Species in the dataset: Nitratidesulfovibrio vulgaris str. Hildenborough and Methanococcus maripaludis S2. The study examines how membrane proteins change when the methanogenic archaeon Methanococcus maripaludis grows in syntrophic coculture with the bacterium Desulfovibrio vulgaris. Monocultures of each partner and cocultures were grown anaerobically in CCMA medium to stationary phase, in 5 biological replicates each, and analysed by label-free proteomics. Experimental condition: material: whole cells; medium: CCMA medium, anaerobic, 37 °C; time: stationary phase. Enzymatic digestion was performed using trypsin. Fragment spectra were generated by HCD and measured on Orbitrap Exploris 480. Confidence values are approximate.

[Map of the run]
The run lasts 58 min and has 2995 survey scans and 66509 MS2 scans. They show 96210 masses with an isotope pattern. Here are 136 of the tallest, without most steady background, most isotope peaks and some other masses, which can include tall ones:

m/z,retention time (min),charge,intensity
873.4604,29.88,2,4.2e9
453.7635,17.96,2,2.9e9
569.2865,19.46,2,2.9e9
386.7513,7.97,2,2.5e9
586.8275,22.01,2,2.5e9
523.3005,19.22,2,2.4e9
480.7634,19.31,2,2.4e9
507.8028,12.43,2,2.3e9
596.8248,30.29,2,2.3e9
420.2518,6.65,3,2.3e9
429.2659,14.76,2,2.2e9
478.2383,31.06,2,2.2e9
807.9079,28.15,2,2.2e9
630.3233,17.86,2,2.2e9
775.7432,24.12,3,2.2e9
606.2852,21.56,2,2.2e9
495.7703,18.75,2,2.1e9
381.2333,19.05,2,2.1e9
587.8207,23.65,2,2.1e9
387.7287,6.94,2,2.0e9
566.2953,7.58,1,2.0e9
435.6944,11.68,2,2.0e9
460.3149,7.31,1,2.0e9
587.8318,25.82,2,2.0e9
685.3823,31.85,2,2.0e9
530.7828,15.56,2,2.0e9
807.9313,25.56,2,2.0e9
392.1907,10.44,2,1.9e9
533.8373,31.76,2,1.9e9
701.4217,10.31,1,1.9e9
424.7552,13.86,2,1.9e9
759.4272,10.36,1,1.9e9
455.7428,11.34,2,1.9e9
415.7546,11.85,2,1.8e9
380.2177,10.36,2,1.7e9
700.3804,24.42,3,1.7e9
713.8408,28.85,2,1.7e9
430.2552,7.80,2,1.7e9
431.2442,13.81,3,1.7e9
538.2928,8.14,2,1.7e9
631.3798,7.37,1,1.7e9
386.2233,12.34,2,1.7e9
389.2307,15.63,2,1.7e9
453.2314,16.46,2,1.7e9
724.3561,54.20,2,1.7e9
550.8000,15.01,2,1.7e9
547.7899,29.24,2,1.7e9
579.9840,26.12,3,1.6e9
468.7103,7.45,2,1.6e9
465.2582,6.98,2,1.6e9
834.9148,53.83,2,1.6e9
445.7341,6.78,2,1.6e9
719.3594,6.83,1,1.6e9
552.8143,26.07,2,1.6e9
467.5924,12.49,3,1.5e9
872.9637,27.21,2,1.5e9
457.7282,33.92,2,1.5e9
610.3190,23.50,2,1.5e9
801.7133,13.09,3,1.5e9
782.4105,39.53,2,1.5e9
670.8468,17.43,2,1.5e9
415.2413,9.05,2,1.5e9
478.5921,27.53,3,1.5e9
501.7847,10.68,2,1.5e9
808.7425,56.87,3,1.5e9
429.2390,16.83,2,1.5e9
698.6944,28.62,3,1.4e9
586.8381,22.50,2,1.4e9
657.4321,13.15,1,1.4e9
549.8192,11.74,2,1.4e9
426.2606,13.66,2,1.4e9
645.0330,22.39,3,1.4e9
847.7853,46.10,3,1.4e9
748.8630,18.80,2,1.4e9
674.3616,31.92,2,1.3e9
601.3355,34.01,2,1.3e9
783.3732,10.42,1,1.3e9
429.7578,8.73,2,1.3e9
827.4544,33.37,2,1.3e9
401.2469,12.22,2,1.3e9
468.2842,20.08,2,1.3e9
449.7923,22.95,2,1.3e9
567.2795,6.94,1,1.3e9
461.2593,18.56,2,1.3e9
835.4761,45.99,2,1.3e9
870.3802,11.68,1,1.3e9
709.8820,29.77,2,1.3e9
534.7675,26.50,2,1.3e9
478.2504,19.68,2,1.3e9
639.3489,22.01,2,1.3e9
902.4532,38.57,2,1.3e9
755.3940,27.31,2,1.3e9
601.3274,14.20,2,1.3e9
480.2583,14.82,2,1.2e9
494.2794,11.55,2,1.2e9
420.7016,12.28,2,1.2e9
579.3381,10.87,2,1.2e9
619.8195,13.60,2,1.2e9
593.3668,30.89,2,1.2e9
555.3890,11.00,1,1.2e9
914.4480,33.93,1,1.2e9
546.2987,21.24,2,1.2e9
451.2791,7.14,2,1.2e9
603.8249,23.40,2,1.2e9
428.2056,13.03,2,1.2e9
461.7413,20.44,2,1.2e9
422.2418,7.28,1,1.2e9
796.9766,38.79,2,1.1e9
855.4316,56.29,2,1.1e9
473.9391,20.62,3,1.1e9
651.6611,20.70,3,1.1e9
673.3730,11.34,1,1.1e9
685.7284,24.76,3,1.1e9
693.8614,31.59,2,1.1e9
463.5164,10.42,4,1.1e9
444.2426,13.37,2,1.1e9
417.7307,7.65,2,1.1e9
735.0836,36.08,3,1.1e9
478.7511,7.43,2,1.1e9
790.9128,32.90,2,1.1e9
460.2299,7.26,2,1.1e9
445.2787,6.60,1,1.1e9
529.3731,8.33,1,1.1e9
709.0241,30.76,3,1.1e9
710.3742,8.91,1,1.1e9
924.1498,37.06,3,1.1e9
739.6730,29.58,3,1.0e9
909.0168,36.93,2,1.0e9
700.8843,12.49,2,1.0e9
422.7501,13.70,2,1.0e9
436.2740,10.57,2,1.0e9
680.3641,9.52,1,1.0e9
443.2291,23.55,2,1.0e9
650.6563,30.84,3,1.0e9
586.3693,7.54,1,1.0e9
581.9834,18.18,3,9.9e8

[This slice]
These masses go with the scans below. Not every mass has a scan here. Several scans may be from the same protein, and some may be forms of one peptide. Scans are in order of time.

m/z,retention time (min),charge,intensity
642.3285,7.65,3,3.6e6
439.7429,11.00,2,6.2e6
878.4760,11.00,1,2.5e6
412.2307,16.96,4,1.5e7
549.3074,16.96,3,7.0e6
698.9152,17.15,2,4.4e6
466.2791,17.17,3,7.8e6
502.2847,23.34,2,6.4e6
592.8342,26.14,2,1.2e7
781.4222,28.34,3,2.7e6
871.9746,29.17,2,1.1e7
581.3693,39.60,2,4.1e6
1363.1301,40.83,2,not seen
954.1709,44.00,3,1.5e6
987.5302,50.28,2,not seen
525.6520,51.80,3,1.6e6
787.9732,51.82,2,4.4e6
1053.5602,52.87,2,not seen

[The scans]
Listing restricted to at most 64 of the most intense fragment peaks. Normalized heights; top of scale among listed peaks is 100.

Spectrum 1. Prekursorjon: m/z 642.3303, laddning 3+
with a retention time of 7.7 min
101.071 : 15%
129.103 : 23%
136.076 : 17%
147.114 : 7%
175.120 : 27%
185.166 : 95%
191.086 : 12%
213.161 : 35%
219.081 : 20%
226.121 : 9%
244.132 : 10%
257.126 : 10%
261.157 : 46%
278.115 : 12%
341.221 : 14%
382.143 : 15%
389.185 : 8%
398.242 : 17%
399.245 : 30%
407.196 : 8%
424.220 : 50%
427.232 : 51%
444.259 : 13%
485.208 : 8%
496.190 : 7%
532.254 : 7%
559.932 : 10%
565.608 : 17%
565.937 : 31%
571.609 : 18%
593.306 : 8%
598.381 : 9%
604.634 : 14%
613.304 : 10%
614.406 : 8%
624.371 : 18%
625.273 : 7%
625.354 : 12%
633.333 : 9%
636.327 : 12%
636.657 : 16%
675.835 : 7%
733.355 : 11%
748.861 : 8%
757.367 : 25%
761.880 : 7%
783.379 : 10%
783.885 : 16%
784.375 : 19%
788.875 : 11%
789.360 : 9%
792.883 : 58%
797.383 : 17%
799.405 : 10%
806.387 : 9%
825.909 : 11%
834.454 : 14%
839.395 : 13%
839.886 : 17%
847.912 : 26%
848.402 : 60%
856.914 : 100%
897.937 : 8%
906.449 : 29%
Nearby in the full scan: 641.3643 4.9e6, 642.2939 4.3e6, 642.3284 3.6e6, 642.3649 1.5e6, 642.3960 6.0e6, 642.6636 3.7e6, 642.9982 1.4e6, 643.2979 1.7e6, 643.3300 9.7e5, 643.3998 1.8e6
Leading candidate: IVQAYERHESVKNNHT
Match confidence: 99%
Source protein: PhoH-like protein (DVU_1881, Q72AV9, Nitratidesulfovibrio vulgaris)
Ion assignments: 856.914 y14++ | 185.166 a2 | 848.402 y14-NH3++ | 792.883 y13++ | 213.161 b2 | 906.449 y15++ | 847.912 y14-H2O++ | 757.367 y12++ | 784.375 y13-NH3++ | 571.609 y14+++ | 136.076 Imm-Y | 783.885 y13-H2O++ | 636.657 prec-NH3+++ | 101.071 Imm-Q | 604.634 y15+++ | 341.221 b3 | 636.327 prec-H2O+++ | 613.304 y5 | 799.405 y7 | 257.126 y2 | 897.937 y15-NH3++ | 748.861 y12-NH3++ | 485.208 y4 | 675.835 y11++

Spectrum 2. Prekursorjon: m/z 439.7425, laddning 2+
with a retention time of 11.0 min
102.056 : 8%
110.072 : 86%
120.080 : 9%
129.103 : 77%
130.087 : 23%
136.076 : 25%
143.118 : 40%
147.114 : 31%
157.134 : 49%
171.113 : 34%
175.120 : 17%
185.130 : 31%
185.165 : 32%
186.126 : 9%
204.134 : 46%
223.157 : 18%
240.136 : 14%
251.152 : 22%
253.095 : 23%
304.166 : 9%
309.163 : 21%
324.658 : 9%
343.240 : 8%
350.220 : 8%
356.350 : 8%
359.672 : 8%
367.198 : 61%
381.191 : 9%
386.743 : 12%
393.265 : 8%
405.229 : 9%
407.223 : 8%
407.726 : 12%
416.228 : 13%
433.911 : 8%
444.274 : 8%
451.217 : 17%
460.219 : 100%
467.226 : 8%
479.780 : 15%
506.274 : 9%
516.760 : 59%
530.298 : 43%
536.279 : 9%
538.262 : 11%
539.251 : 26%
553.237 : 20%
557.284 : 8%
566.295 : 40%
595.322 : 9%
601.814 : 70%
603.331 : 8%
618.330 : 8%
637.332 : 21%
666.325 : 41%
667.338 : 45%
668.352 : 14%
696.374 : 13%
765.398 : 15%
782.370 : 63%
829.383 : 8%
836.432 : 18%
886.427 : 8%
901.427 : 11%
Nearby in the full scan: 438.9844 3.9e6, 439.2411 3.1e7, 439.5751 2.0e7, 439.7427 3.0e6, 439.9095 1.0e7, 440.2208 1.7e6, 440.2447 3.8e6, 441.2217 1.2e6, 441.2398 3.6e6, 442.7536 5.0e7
Leading candidate: IVQAYER
Match confidence: 90%
Source protein: PhoH-like protein (DVU_1881, Q72AV9, Nitratidesulfovibrio vulgaris)
Ion assignments: 666.325 y5 | 185.165 a2 | 136.076 Imm-Y | 175.120 y1 | 765.398 y6 | 538.262 y4 | 304.166 y2 | 324.658 y5-H2O++ | 467.226 y3 | 102.056 Imm-E

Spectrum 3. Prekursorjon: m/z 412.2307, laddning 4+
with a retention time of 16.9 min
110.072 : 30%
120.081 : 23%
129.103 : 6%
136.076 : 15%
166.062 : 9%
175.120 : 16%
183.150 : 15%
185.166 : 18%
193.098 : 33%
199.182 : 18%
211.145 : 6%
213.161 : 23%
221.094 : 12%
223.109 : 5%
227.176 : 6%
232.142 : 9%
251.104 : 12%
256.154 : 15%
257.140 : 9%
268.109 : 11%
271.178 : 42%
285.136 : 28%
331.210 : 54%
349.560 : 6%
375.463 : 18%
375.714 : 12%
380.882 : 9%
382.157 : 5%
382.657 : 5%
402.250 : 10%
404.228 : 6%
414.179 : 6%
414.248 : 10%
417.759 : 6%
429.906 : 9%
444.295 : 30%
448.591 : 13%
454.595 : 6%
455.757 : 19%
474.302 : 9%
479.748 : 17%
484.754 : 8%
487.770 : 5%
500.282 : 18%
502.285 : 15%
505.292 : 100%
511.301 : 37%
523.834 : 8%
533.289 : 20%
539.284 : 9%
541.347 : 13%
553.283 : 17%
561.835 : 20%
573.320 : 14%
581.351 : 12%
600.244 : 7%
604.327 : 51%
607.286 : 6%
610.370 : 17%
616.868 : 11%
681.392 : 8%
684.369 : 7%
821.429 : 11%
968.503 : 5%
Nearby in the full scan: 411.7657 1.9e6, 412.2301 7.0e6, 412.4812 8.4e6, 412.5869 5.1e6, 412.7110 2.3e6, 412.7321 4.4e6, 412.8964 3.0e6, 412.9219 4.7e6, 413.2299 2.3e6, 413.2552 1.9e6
Leading candidate: FHEADVIRHPLVGR
Match confidence: 99%
Source protein: PhoH-like protein (DVU_1881, Q72AV9, Nitratidesulfovibrio vulgaris)
Ion assignments: 331.210 y3 | 271.178 y5++ | 444.295 y4 | 110.072 Imm-H | 285.136 b2 | 120.081 Imm-F | 500.282 y13+++ | 375.463 y13++++ | 553.283 b9++ | 175.120 y1 | 541.347 y5 | 375.714 y13++++ isotope | 581.351 y10++ | 616.868 y11++ | 257.140 a2 | 474.302 y8++ | 232.142 y2 | 681.392 y12++ | 484.754 b8++ | 523.834 y9++ | 600.244 b5 | 349.560 y9+++ | 417.759 y7++ | 414.179 b3 | 454.595 y12+++ | 968.503 b8

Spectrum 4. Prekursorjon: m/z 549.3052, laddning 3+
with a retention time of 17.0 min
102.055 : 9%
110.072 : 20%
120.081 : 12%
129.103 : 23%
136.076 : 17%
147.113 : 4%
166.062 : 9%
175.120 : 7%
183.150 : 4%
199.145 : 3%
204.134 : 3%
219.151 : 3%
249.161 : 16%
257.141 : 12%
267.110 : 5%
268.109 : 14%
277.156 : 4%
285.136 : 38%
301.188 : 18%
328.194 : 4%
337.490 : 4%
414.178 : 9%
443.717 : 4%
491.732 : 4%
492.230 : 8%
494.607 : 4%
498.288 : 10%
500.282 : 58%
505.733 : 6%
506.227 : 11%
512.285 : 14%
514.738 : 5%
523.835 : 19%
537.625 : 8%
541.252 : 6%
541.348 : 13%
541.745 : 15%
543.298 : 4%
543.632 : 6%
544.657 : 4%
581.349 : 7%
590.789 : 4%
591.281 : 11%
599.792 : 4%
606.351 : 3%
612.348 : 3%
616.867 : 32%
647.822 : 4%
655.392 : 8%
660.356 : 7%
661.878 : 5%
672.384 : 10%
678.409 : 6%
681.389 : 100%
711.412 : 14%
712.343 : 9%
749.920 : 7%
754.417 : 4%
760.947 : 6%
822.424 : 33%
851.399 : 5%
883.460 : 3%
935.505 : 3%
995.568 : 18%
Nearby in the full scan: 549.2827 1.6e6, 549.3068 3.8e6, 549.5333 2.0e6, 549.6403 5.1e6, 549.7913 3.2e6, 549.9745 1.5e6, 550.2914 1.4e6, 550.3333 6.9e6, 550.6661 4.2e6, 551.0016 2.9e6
The same neutral mass as scan 3, at another charge and at about the same time. Shared peaks include that scan's b3, y1, y5, y9++, y10++, y11++, y12++ and y13+++.
Leading candidate: FHEADVIRHPLVGR
Match confidence: 99%
Source protein: PhoH-like protein (DVU_1881, Q72AV9, Nitratidesulfovibrio vulgaris)
Ion assignments: 681.389 y12++ | 500.282 y13+++ | 285.136 b2 | 616.867 y11++ | 110.072 Imm-H | 523.835 y9++ | 541.348 y5 | 257.141 a2 | 120.081 Imm-F | 672.384 y12-H2O++ | 102.055 Imm-E | 414.178 b3 | 749.920 y13++ | 175.120 y1 | 581.349 y10++ | 678.409 y6 | 543.632 prec-NH3+++ | 267.110 internal HE | 543.298 prec-H2O+++
Probable co-eluting peptide: QSGGRGQYGHAVIEIEPNPGK (4+, m/z 549.28): 147.113 y1 | 204.134 y2 | 301.188 y3 | 512.285 y5 | 754.417 y7 | 883.460 y8

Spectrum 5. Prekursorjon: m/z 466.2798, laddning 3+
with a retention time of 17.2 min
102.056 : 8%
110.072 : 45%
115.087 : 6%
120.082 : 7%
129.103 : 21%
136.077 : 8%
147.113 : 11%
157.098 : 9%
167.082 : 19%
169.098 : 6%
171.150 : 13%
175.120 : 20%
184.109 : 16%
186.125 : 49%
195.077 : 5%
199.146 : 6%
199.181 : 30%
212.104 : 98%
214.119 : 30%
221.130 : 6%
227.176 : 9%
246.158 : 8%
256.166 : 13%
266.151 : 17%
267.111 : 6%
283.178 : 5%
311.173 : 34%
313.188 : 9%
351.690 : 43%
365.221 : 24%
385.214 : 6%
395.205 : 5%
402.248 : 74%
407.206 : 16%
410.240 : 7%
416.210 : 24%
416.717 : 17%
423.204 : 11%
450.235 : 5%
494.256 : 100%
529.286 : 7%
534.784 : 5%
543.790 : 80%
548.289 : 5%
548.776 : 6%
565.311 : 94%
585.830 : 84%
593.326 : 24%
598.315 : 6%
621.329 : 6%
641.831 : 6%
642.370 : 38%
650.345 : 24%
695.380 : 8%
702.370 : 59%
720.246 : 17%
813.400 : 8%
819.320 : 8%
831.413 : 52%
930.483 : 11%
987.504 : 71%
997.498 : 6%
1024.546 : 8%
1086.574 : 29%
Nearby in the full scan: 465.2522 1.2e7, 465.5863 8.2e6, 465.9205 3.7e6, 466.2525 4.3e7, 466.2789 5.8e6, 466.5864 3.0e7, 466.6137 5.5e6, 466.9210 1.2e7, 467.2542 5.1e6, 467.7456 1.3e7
Leading candidate: IILTRPAVEAGEK
Match confidence: 90%
Source protein: PhoH-like protein (DVU_1881, Q72AV9, Nitratidesulfovibrio vulgaris)
Ion assignments: 585.830 y11++ | 642.370 y12++ | 199.181 a2 | 129.103 y1-H2O | 147.113 y1 | 227.176 b2 | 102.056 Imm-E | 529.286 y10++

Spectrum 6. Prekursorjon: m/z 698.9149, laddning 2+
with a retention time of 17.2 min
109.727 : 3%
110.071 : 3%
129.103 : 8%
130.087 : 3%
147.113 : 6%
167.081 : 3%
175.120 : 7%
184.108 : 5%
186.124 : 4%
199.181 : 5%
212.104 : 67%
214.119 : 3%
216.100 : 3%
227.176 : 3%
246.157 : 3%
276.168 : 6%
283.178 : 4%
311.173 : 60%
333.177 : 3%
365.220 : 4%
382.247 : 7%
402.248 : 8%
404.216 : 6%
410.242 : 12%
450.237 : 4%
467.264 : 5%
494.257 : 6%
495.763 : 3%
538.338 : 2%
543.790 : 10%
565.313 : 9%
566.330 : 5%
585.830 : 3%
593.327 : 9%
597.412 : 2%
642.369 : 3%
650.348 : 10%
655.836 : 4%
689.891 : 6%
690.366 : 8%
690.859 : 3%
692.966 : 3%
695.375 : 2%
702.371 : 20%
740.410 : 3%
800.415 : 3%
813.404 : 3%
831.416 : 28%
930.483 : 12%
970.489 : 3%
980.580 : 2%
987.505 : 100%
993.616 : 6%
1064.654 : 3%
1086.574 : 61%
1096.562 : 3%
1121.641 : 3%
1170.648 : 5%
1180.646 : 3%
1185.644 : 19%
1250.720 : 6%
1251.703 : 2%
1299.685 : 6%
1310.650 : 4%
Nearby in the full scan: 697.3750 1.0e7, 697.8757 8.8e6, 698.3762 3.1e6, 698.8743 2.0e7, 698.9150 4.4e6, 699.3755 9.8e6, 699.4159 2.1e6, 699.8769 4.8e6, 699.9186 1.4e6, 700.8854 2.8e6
The same neutral mass as scan 5, in a different charge state and at about the same time. The peaks in common include that scan's b2, y1, y11++ and y12++.
Leading candidate: IILTRPAVEAGEK
Match confidence: 90%
Source protein: PhoH-like protein (DVU_1881, Q72AV9, Nitratidesulfovibrio vulgaris)
Ion assignments: 129.103 y1-H2O | 993.616 b9 | 1250.720 b12 | 147.113 y1 | 404.216 y4 | 1170.648 y11 | 199.181 a2 | 227.176 b2 | 333.177 y3 | 800.415 y8 | 585.830 y11++ | 1064.654 b10 | 130.087 y1-NH3 | 642.369 y12++ | 597.412 b5

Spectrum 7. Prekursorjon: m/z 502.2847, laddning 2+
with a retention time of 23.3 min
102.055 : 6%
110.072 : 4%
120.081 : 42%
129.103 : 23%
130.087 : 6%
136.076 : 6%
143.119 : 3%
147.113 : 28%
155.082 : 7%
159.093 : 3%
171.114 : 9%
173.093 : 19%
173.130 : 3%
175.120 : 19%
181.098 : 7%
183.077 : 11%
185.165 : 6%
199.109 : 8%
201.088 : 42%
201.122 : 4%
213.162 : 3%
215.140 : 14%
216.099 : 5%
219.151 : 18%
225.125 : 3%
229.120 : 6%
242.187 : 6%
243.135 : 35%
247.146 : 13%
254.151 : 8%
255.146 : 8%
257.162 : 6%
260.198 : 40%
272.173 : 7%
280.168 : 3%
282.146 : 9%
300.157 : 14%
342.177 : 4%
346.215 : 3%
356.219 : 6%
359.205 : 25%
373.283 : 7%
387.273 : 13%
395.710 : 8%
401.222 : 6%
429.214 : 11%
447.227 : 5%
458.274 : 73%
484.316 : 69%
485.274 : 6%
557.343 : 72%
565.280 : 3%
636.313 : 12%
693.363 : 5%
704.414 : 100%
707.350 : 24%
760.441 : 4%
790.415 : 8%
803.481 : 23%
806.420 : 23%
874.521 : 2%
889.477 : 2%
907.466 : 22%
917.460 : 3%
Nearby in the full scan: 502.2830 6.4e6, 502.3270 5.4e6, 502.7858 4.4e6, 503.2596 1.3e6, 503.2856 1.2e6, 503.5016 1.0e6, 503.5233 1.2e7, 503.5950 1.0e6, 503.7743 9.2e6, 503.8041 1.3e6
Leading candidate: EAVFVVSPR
Match confidence: 99%
Source protein: PhoH-like protein (DVU_1881, Q72AV9, Nitratidesulfovibrio vulgaris)
Ion assignments: 704.414 y6 | 458.274 y4 | 557.343 y5 | 201.088 b2 | 120.081 Imm-F | 359.205 y3 | 803.481 y7 | 175.120 y1 | 173.093 a2 | 219.151 internal VF-CO | 300.157 b3 | 247.146 internal VF | 429.214 b4-H2O | 183.077 b2-H2O | 171.114 internal AV | 282.146 b3-H2O | 255.146 y2-NH3 | 272.173 y2 | 102.055 a1 | 447.227 b4 | 342.177 y3-NH3 | 143.119 internal AV-CO | 346.215 internal VFV | 874.521 y8

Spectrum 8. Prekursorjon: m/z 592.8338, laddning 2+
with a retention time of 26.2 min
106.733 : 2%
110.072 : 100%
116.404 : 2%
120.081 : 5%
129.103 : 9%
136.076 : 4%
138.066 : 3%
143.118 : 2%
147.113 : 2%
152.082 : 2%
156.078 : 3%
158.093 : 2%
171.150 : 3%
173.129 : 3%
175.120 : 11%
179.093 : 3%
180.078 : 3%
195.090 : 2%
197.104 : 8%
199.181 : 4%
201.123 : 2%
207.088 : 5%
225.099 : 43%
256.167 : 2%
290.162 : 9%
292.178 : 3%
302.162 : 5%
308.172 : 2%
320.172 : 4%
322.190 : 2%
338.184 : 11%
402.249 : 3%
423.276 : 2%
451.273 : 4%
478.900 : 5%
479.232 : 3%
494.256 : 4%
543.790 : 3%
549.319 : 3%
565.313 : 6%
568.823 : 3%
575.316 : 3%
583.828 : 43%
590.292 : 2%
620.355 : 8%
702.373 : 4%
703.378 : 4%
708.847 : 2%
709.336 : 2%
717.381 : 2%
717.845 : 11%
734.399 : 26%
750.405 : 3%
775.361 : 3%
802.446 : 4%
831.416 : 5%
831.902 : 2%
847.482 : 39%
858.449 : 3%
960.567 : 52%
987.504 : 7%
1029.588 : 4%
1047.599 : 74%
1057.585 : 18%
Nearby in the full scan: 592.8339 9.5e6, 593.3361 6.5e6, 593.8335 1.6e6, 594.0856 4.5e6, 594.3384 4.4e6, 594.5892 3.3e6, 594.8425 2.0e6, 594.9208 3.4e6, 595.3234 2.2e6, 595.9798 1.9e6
Leading candidate: HSIINANLFR
Match confidence: 99%
Source protein: Probable deoxyhypusine synthase (dys, Q6M0Y1, Methanococcus maripaludis)
Ion assignments: 110.072 Imm-H | 1047.599 y9 | 960.567 y8 | 225.099 b2 | 583.828 prec-H2O++ | 847.482 y7 | 734.399 y6 | 338.184 b3 | 175.120 y1 | 620.355 y5 | 197.104 a2 | 565.313 b5 | 120.081 Imm-F | 207.088 b2-H2O | 320.172 b3-H2O | 1029.588 y9-H2O | 451.273 b4 | 549.319 y4 | 173.129 internal SI-CO | 423.276 a4 | 158.093 y1-NH3 | 201.123 internal SI | 322.190 y2

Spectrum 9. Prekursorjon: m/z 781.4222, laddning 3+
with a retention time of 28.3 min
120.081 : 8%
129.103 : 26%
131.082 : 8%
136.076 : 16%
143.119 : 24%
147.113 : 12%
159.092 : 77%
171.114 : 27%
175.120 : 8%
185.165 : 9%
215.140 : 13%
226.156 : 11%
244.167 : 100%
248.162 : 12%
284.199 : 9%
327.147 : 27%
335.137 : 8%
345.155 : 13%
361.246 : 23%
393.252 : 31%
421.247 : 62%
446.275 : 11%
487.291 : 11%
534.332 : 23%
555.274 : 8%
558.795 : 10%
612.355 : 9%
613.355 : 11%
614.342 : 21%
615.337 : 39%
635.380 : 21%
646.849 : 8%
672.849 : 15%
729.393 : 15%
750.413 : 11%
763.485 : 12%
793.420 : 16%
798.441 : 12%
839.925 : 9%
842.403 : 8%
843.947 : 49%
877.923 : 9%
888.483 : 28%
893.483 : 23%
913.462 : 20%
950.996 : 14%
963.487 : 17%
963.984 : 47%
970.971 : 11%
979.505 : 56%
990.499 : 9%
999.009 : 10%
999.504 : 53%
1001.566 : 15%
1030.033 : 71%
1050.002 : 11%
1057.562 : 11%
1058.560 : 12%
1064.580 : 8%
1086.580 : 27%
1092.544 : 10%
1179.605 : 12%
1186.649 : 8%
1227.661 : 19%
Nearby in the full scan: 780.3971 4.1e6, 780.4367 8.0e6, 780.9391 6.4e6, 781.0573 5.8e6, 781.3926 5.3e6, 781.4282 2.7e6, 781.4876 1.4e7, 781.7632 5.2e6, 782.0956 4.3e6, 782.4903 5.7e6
Leading candidate: AVITGDVTQIDLPTSGRGDALSR
Match confidence: 99%
Source protein: PhoH-like protein (DVU_1881, Q72AV9, Nitratidesulfovibrio vulgaris)
Ion assignments: 1030.033 y20++ | 979.505 y19++ | 843.947 y16++ | 615.337 y12++ | 171.114 b2 | 1086.580 y21++ | 143.119 a2 | 893.483 y17++ | 793.420 y15++ | 672.849 y13++ | 729.393 y14++ | 950.996 y18++ | 446.275 y4 | 558.795 y11++ | 284.199 b3 | 175.120 y1
Probable co-eluting peptide: ASWATFDDYVKGTTPVDKDPK (3+, m/z 781.05): 147.113 y1 | 244.167 y2 | 345.155 b3 | 487.291 y4 | 798.441 y7 | 1057.562 y10

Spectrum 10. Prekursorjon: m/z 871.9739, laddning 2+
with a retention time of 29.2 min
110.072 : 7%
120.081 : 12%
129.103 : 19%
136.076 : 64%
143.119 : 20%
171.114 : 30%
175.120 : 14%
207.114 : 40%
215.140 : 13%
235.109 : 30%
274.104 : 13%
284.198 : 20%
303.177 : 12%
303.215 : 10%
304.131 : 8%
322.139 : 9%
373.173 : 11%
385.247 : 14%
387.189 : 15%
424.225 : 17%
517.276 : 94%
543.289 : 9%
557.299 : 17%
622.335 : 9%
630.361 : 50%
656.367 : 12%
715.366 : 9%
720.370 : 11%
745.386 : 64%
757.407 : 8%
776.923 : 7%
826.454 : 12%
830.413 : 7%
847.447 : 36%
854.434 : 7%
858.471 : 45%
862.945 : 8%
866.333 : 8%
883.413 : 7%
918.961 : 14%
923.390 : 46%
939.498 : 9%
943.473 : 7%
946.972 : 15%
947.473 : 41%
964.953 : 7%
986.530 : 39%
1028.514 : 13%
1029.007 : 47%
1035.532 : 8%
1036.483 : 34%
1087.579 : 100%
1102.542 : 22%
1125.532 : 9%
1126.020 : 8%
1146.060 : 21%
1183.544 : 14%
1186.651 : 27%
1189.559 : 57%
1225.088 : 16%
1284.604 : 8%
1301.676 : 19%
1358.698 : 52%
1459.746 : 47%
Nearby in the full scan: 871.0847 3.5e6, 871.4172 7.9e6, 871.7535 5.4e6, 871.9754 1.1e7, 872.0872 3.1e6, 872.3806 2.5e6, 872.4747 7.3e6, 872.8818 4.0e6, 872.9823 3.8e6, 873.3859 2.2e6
Compared with scan 9, the neutral mass is about 599.31 Da lighter. Recurring here: that scan's b2, b3 and y1.
Leading candidate: AVITGDVTQIDLPTSGR
Match confidence: 99%
Source protein: PhoH-like protein (DVU_1881, Q72AV9, Nitratidesulfovibrio vulgaris)
Ion assignments: 1087.579 y10 | 517.276 y5 | 745.386 y7 | 1358.698 y13 | 630.361 y6 | 1459.746 y14 | 858.471 y8 | 986.530 y9 | 171.114 b2 | 1186.651 y11 | 143.119 a2 | 284.198 b3 | 1301.676 y12 | 557.299 b6 | 387.189 internal ITGD | 175.120 y1 | 385.247 b4 | 215.140 internal IT | 274.104 internal TGD | 656.367 b7 | 373.173 internal TGDV | 757.407 b8
Probable co-eluting peptide: YASSFYGPFREAAESTPQFGDRK (3+, m/z 871.08): 235.109 b2 | 303.215 y2 | 322.139 b3 | 622.335 y5 | 847.447 y7 | 1035.532 y9

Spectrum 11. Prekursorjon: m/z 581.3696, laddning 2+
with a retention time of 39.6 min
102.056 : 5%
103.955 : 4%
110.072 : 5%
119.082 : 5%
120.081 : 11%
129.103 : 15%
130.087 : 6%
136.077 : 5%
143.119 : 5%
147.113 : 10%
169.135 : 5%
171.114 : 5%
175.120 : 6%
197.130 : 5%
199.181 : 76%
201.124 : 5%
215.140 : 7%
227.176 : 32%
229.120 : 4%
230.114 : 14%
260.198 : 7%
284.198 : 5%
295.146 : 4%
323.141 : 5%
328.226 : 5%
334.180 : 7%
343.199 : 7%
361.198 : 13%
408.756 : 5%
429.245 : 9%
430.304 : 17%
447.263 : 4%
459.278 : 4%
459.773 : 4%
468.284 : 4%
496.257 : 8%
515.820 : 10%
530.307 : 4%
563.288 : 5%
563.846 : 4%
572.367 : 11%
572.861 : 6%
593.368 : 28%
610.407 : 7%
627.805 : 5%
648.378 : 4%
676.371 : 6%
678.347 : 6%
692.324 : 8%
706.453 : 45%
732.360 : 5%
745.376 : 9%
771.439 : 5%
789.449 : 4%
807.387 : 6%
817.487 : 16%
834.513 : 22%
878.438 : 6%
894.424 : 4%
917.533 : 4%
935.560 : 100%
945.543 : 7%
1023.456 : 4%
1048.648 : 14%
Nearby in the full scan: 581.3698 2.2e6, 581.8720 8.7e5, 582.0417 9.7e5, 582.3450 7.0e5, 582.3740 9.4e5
Leading candidate: LLTQLYGLLK
Match confidence: 99%
Source protein: PhoH-like protein (DVU_1881, Q72AV9, Nitratidesulfovibrio vulgaris)
Ion assignments: 935.560 y8 | 199.181 a2 | 706.453 y6 | 227.176 b2 | 593.368 y5 | 834.513 y7 | 430.304 y4 | 817.487 y7-NH3 | 129.103 y1-H2O | 230.114 internal TQ | 1048.648 y9 | 572.367 prec-H2O++ | 515.820 y9-H2O++ | 147.113 y1 | 215.140 internal LT | 334.180 internal LYG | 343.199 internal LTQ | 260.198 y2 | 130.087 y1-NH3 | 284.198 internal GLL | 143.119 internal GL-CO | 136.077 Imm-Y | 171.114 internal GL | 328.226 b3 | 197.130 internal LT-H2O | 771.439 b7-H2O | 447.263 internal LYGL | 459.278 y8-H2O++ | 468.284 y8++ | 789.449 b7 | 459.773 y8-NH3++

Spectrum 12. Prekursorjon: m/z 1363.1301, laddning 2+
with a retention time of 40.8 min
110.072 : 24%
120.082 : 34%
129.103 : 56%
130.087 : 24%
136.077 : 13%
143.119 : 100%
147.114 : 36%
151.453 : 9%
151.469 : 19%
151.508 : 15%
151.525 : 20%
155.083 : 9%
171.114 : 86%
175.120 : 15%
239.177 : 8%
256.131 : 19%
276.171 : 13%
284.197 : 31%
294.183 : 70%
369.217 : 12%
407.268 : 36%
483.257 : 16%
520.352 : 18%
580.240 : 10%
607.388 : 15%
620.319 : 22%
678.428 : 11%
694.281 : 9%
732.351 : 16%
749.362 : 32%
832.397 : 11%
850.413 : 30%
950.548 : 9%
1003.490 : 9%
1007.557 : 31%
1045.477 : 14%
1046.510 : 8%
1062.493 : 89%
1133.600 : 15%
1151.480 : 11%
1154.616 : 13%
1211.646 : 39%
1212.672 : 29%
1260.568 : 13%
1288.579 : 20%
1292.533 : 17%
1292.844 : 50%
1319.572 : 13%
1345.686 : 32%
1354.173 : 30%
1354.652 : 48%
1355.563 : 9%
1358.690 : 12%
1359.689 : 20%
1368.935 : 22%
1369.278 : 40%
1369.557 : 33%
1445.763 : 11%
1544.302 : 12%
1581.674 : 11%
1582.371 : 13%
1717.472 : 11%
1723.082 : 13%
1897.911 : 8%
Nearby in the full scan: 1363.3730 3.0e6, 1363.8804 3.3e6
Leading candidate: unidentified

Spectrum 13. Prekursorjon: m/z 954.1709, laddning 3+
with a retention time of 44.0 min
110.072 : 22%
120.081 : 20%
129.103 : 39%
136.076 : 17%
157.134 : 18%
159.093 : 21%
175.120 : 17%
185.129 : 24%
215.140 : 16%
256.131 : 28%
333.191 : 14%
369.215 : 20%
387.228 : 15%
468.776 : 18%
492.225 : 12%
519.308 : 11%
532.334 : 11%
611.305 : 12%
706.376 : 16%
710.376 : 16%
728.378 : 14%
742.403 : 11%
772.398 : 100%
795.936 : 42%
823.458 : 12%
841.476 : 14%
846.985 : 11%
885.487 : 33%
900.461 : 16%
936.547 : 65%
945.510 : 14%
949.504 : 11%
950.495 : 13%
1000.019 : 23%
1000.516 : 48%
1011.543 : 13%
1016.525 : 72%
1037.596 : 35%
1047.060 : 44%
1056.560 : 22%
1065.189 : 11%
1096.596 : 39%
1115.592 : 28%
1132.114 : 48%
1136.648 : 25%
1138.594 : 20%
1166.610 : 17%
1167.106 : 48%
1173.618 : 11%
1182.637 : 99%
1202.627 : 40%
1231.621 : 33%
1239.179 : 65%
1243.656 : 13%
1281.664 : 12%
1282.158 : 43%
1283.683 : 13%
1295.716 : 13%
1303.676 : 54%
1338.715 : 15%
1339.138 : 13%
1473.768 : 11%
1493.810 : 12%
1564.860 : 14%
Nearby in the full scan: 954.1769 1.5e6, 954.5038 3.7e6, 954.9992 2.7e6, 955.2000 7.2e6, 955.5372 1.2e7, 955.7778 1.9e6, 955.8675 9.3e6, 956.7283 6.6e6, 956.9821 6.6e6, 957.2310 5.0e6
Leading candidate: no reliable match
Part of the spectrum fits: FTWGLTSVMLPAGVDGTR (2+, m/z 954.49): 175.120 y1 | 492.225 b4 | 772.398 y8 | 1016.525 y10 | 1115.592 y11 | 1202.627 y12 | 1303.676 y13 | 1473.768 y15

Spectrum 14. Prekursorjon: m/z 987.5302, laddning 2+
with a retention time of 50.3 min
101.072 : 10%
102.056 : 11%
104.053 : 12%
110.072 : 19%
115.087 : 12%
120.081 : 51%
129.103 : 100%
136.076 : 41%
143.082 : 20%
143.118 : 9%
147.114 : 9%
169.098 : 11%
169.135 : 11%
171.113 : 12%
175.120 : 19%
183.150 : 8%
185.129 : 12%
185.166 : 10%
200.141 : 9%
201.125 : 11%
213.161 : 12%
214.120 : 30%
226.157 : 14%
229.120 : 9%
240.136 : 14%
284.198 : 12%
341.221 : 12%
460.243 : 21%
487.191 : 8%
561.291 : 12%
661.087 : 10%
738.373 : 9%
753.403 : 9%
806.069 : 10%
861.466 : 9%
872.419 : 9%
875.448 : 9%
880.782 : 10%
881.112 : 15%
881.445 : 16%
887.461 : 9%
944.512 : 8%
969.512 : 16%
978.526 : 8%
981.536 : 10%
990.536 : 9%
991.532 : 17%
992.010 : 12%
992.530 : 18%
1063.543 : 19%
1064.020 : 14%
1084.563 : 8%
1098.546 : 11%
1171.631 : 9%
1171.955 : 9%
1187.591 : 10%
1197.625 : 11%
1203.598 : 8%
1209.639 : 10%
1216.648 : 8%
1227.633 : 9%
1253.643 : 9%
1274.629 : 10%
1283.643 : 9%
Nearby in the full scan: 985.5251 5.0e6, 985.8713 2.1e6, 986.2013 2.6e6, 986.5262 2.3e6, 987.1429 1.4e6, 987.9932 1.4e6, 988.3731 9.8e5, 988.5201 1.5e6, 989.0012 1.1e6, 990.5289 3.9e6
Leading candidate: no confident match

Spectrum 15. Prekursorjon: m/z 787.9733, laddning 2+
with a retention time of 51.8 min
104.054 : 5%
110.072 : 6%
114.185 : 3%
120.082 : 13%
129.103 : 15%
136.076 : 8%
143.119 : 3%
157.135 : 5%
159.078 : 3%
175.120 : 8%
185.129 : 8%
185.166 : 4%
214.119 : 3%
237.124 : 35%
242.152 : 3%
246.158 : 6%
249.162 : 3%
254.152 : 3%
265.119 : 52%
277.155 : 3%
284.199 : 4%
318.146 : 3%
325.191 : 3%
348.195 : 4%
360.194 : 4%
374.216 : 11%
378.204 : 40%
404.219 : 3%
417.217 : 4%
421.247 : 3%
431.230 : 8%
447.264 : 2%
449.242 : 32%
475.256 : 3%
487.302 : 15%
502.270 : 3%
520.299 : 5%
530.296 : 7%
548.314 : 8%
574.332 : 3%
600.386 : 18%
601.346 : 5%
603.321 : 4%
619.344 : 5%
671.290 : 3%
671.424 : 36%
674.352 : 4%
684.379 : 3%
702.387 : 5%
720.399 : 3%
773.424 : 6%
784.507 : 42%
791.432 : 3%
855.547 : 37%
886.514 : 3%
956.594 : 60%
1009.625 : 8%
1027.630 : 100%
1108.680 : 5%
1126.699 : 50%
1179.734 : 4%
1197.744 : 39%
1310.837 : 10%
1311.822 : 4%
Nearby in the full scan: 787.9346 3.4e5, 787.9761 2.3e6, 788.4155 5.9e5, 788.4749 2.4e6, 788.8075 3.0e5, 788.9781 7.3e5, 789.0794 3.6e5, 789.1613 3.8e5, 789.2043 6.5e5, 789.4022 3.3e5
Leading candidate: TYLAVATALALLQAR
Match confidence: 99%
Source protein: PhoH-like protein (DVU_1881, Q72AV9, Nitratidesulfovibrio vulgaris)
Ion assignments: 1027.630 y10 | 956.594 y9 | 265.119 b2 | 1126.699 y11 | 784.507 y7 | 378.204 b3 | 1197.744 y12 | 855.547 y8 | 671.424 y6 | 237.124 a2 | 449.242 b4 | 600.386 y5 | 487.302 y4 | 374.216 y3 | 136.076 Imm-Y | 175.120 y1 | 548.314 b5 | 431.230 b4-H2O | 185.129 internal LA | 1009.625 y10-H2O | 530.296 b5-H2O | 773.424 b8-H2O | 246.158 y2 | 157.135 internal LA-CO | 619.344 b6 | 1108.680 y11-H2O | 702.387 b7-H2O | 360.194 b3-H2O | 284.199 internal LAV | 348.195 internal YLA | 1179.734 y12-H2O | 277.155 internal YL | 886.514 b9-H2O | 421.247 a4 | 720.399 b7 | 242.152 internal LQ | 791.432 b8 | 249.162 internal YL-CO | 447.264 internal YLAV

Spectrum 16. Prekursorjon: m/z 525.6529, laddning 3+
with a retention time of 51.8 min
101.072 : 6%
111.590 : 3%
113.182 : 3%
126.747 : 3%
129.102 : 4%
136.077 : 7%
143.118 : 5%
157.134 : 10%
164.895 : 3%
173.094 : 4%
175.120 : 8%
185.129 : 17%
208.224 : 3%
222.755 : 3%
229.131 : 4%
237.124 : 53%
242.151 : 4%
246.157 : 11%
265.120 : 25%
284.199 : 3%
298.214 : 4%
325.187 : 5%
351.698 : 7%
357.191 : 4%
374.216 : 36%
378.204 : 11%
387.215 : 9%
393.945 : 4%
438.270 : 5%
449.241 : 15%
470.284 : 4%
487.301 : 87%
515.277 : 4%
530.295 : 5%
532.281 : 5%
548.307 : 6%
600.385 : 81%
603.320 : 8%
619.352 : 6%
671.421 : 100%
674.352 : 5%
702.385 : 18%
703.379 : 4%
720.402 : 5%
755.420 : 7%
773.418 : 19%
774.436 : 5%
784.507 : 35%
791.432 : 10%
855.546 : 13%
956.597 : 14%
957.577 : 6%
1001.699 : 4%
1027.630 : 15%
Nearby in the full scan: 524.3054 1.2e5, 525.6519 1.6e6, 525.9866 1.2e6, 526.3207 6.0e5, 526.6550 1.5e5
Same neutral mass as scan 15, in a different charge state and at about the same time. The peaks in common include scan 15's y3, y4, y5, y6, y7, y8, y9 and y10.
Leading candidate: TYLAVATALALLQAR
Match confidence: 99%
Source protein: PhoH-like protein (DVU_1881, Q72AV9, Nitratidesulfovibrio vulgaris)
Ion assignments: 671.421 y6 | 487.301 y4 | 600.385 y5 | 237.124 a2 | 374.216 y3 | 784.507 y7 | 265.120 b2 | 773.418 b8-H2O | 702.385 b7-H2O | 185.129 internal LA | 1027.630 y10 | 449.241 b4 | 956.597 y9 | 855.546 y8 | 246.157 y2 | 378.204 b3 | 791.432 b8 | 157.134 internal LA-CO | 175.120 y1 | 136.077 Imm-Y | 619.352 b6 | 548.307 b5 | 101.072 Imm-Q | 720.402 b7 | 530.295 b5-H2O | 298.214 internal LAL | 357.191 y3-NH3 | 173.094 internal AT | 470.284 y9-NH3++ | 229.131 y2-NH3 | 242.151 internal LQ | 284.199 internal LAV

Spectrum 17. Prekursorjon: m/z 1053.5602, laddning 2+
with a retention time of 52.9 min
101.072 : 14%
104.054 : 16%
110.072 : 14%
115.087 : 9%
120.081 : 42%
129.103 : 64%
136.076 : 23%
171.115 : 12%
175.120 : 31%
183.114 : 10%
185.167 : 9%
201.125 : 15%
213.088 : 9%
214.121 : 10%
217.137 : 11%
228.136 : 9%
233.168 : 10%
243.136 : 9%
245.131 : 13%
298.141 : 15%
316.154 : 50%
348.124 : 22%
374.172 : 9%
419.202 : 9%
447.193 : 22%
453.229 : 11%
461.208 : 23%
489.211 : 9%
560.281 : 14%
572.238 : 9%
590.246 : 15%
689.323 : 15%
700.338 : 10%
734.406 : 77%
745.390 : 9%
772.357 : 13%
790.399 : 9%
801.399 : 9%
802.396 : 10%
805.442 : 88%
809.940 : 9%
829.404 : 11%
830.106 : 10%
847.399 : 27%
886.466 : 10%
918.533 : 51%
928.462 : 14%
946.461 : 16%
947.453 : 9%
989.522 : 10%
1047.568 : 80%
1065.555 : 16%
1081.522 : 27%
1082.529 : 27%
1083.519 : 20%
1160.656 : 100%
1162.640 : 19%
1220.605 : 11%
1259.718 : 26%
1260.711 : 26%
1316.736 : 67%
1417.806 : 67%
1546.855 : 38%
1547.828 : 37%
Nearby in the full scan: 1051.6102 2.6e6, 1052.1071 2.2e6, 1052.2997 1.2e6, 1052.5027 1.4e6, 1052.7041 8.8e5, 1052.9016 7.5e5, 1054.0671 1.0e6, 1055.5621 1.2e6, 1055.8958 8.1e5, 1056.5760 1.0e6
Leading candidate: VTDMLETGVIEIAPLAFMR
Match confidence: 99%
Source protein: PhoH-like protein (DVU_1881, Q72AV9, Nitratidesulfovibrio vulgaris)
Ion assignments: 1160.656 y10 | 805.442 y7 | 1047.568 y9 | 734.406 y6 | 1417.806 y13 | 1316.736 y12 | 918.533 y8 | 316.154 b3 | 120.081 Imm-F | 1546.855 y14 | 175.120 y1 | 847.399 b8 | 1260.711 y11 isotope | 1259.718 y11 | 461.208 internal TDML | 447.193 b4 | 348.124 internal TDM | 104.054 Imm-M | 946.461 b9 | 689.323 b6 | 201.125 b2 | 298.141 b3-H2O | 928.462 b9-H2O | 560.281 b5 | 245.131 internal ML | 772.357 b7-H2O | 453.229 y3 | 217.137 internal ML-CO | 183.114 b2-H2O | 243.136 internal LE | 419.202 a4

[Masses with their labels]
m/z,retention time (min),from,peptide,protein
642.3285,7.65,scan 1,IVQAYERHESVKNNHT,PhoH-like protein (Q72AV9)
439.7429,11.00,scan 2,IVQAYER,PhoH-like protein (Q72AV9)
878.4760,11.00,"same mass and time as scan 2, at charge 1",IVQAYER,PhoH-like protein (Q72AV9)
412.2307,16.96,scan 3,FHEADVIRHPLVGR,PhoH-like protein (Q72AV9)
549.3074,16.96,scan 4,FHEADVIRHPLVGR,PhoH-like protein (Q72AV9)
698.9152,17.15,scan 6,IILTRPAVEAGEK,PhoH-like protein (Q72AV9)
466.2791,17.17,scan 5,IILTRPAVEAGEK,PhoH-like protein (Q72AV9)
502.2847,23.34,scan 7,EAVFVVSPR,PhoH-like protein (Q72AV9)
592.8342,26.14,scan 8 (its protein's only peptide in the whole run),HSIINANLFR,dys (rests on one peptide)
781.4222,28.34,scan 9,AVITGDVTQIDLPTSGRGDALSR,PhoH-like protein (Q72AV9)
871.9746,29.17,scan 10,AVITGDVTQIDLPTSGR,PhoH-like protein (Q72AV9)
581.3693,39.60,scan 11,LLTQLYGLLK,PhoH-like protein (Q72AV9)
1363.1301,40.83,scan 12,unknown,-
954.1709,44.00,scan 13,unknown,-
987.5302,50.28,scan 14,unknown,-
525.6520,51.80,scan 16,TYLAVATALALLQAR,PhoH-like protein (Q72AV9)
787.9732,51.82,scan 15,TYLAVATALALLQAR,PhoH-like protein (Q72AV9)
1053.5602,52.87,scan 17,VTDMLETGVIEIAPLAFMR,PhoH-like protein (Q72AV9)

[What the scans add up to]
- Scans 1, 2, 3, 4, 5, 6, 7, 9, 10, 11, 15, 16 and 17: 10 peptides of PhoH-like protein (DVU_1881, Q72AV9, Nitratidesulfovibrio vulgaris). These scans cover residues 68-77, 108-116, 150-164, 169-181, 213-231, 266-288 and 309-338 of its 338 residues.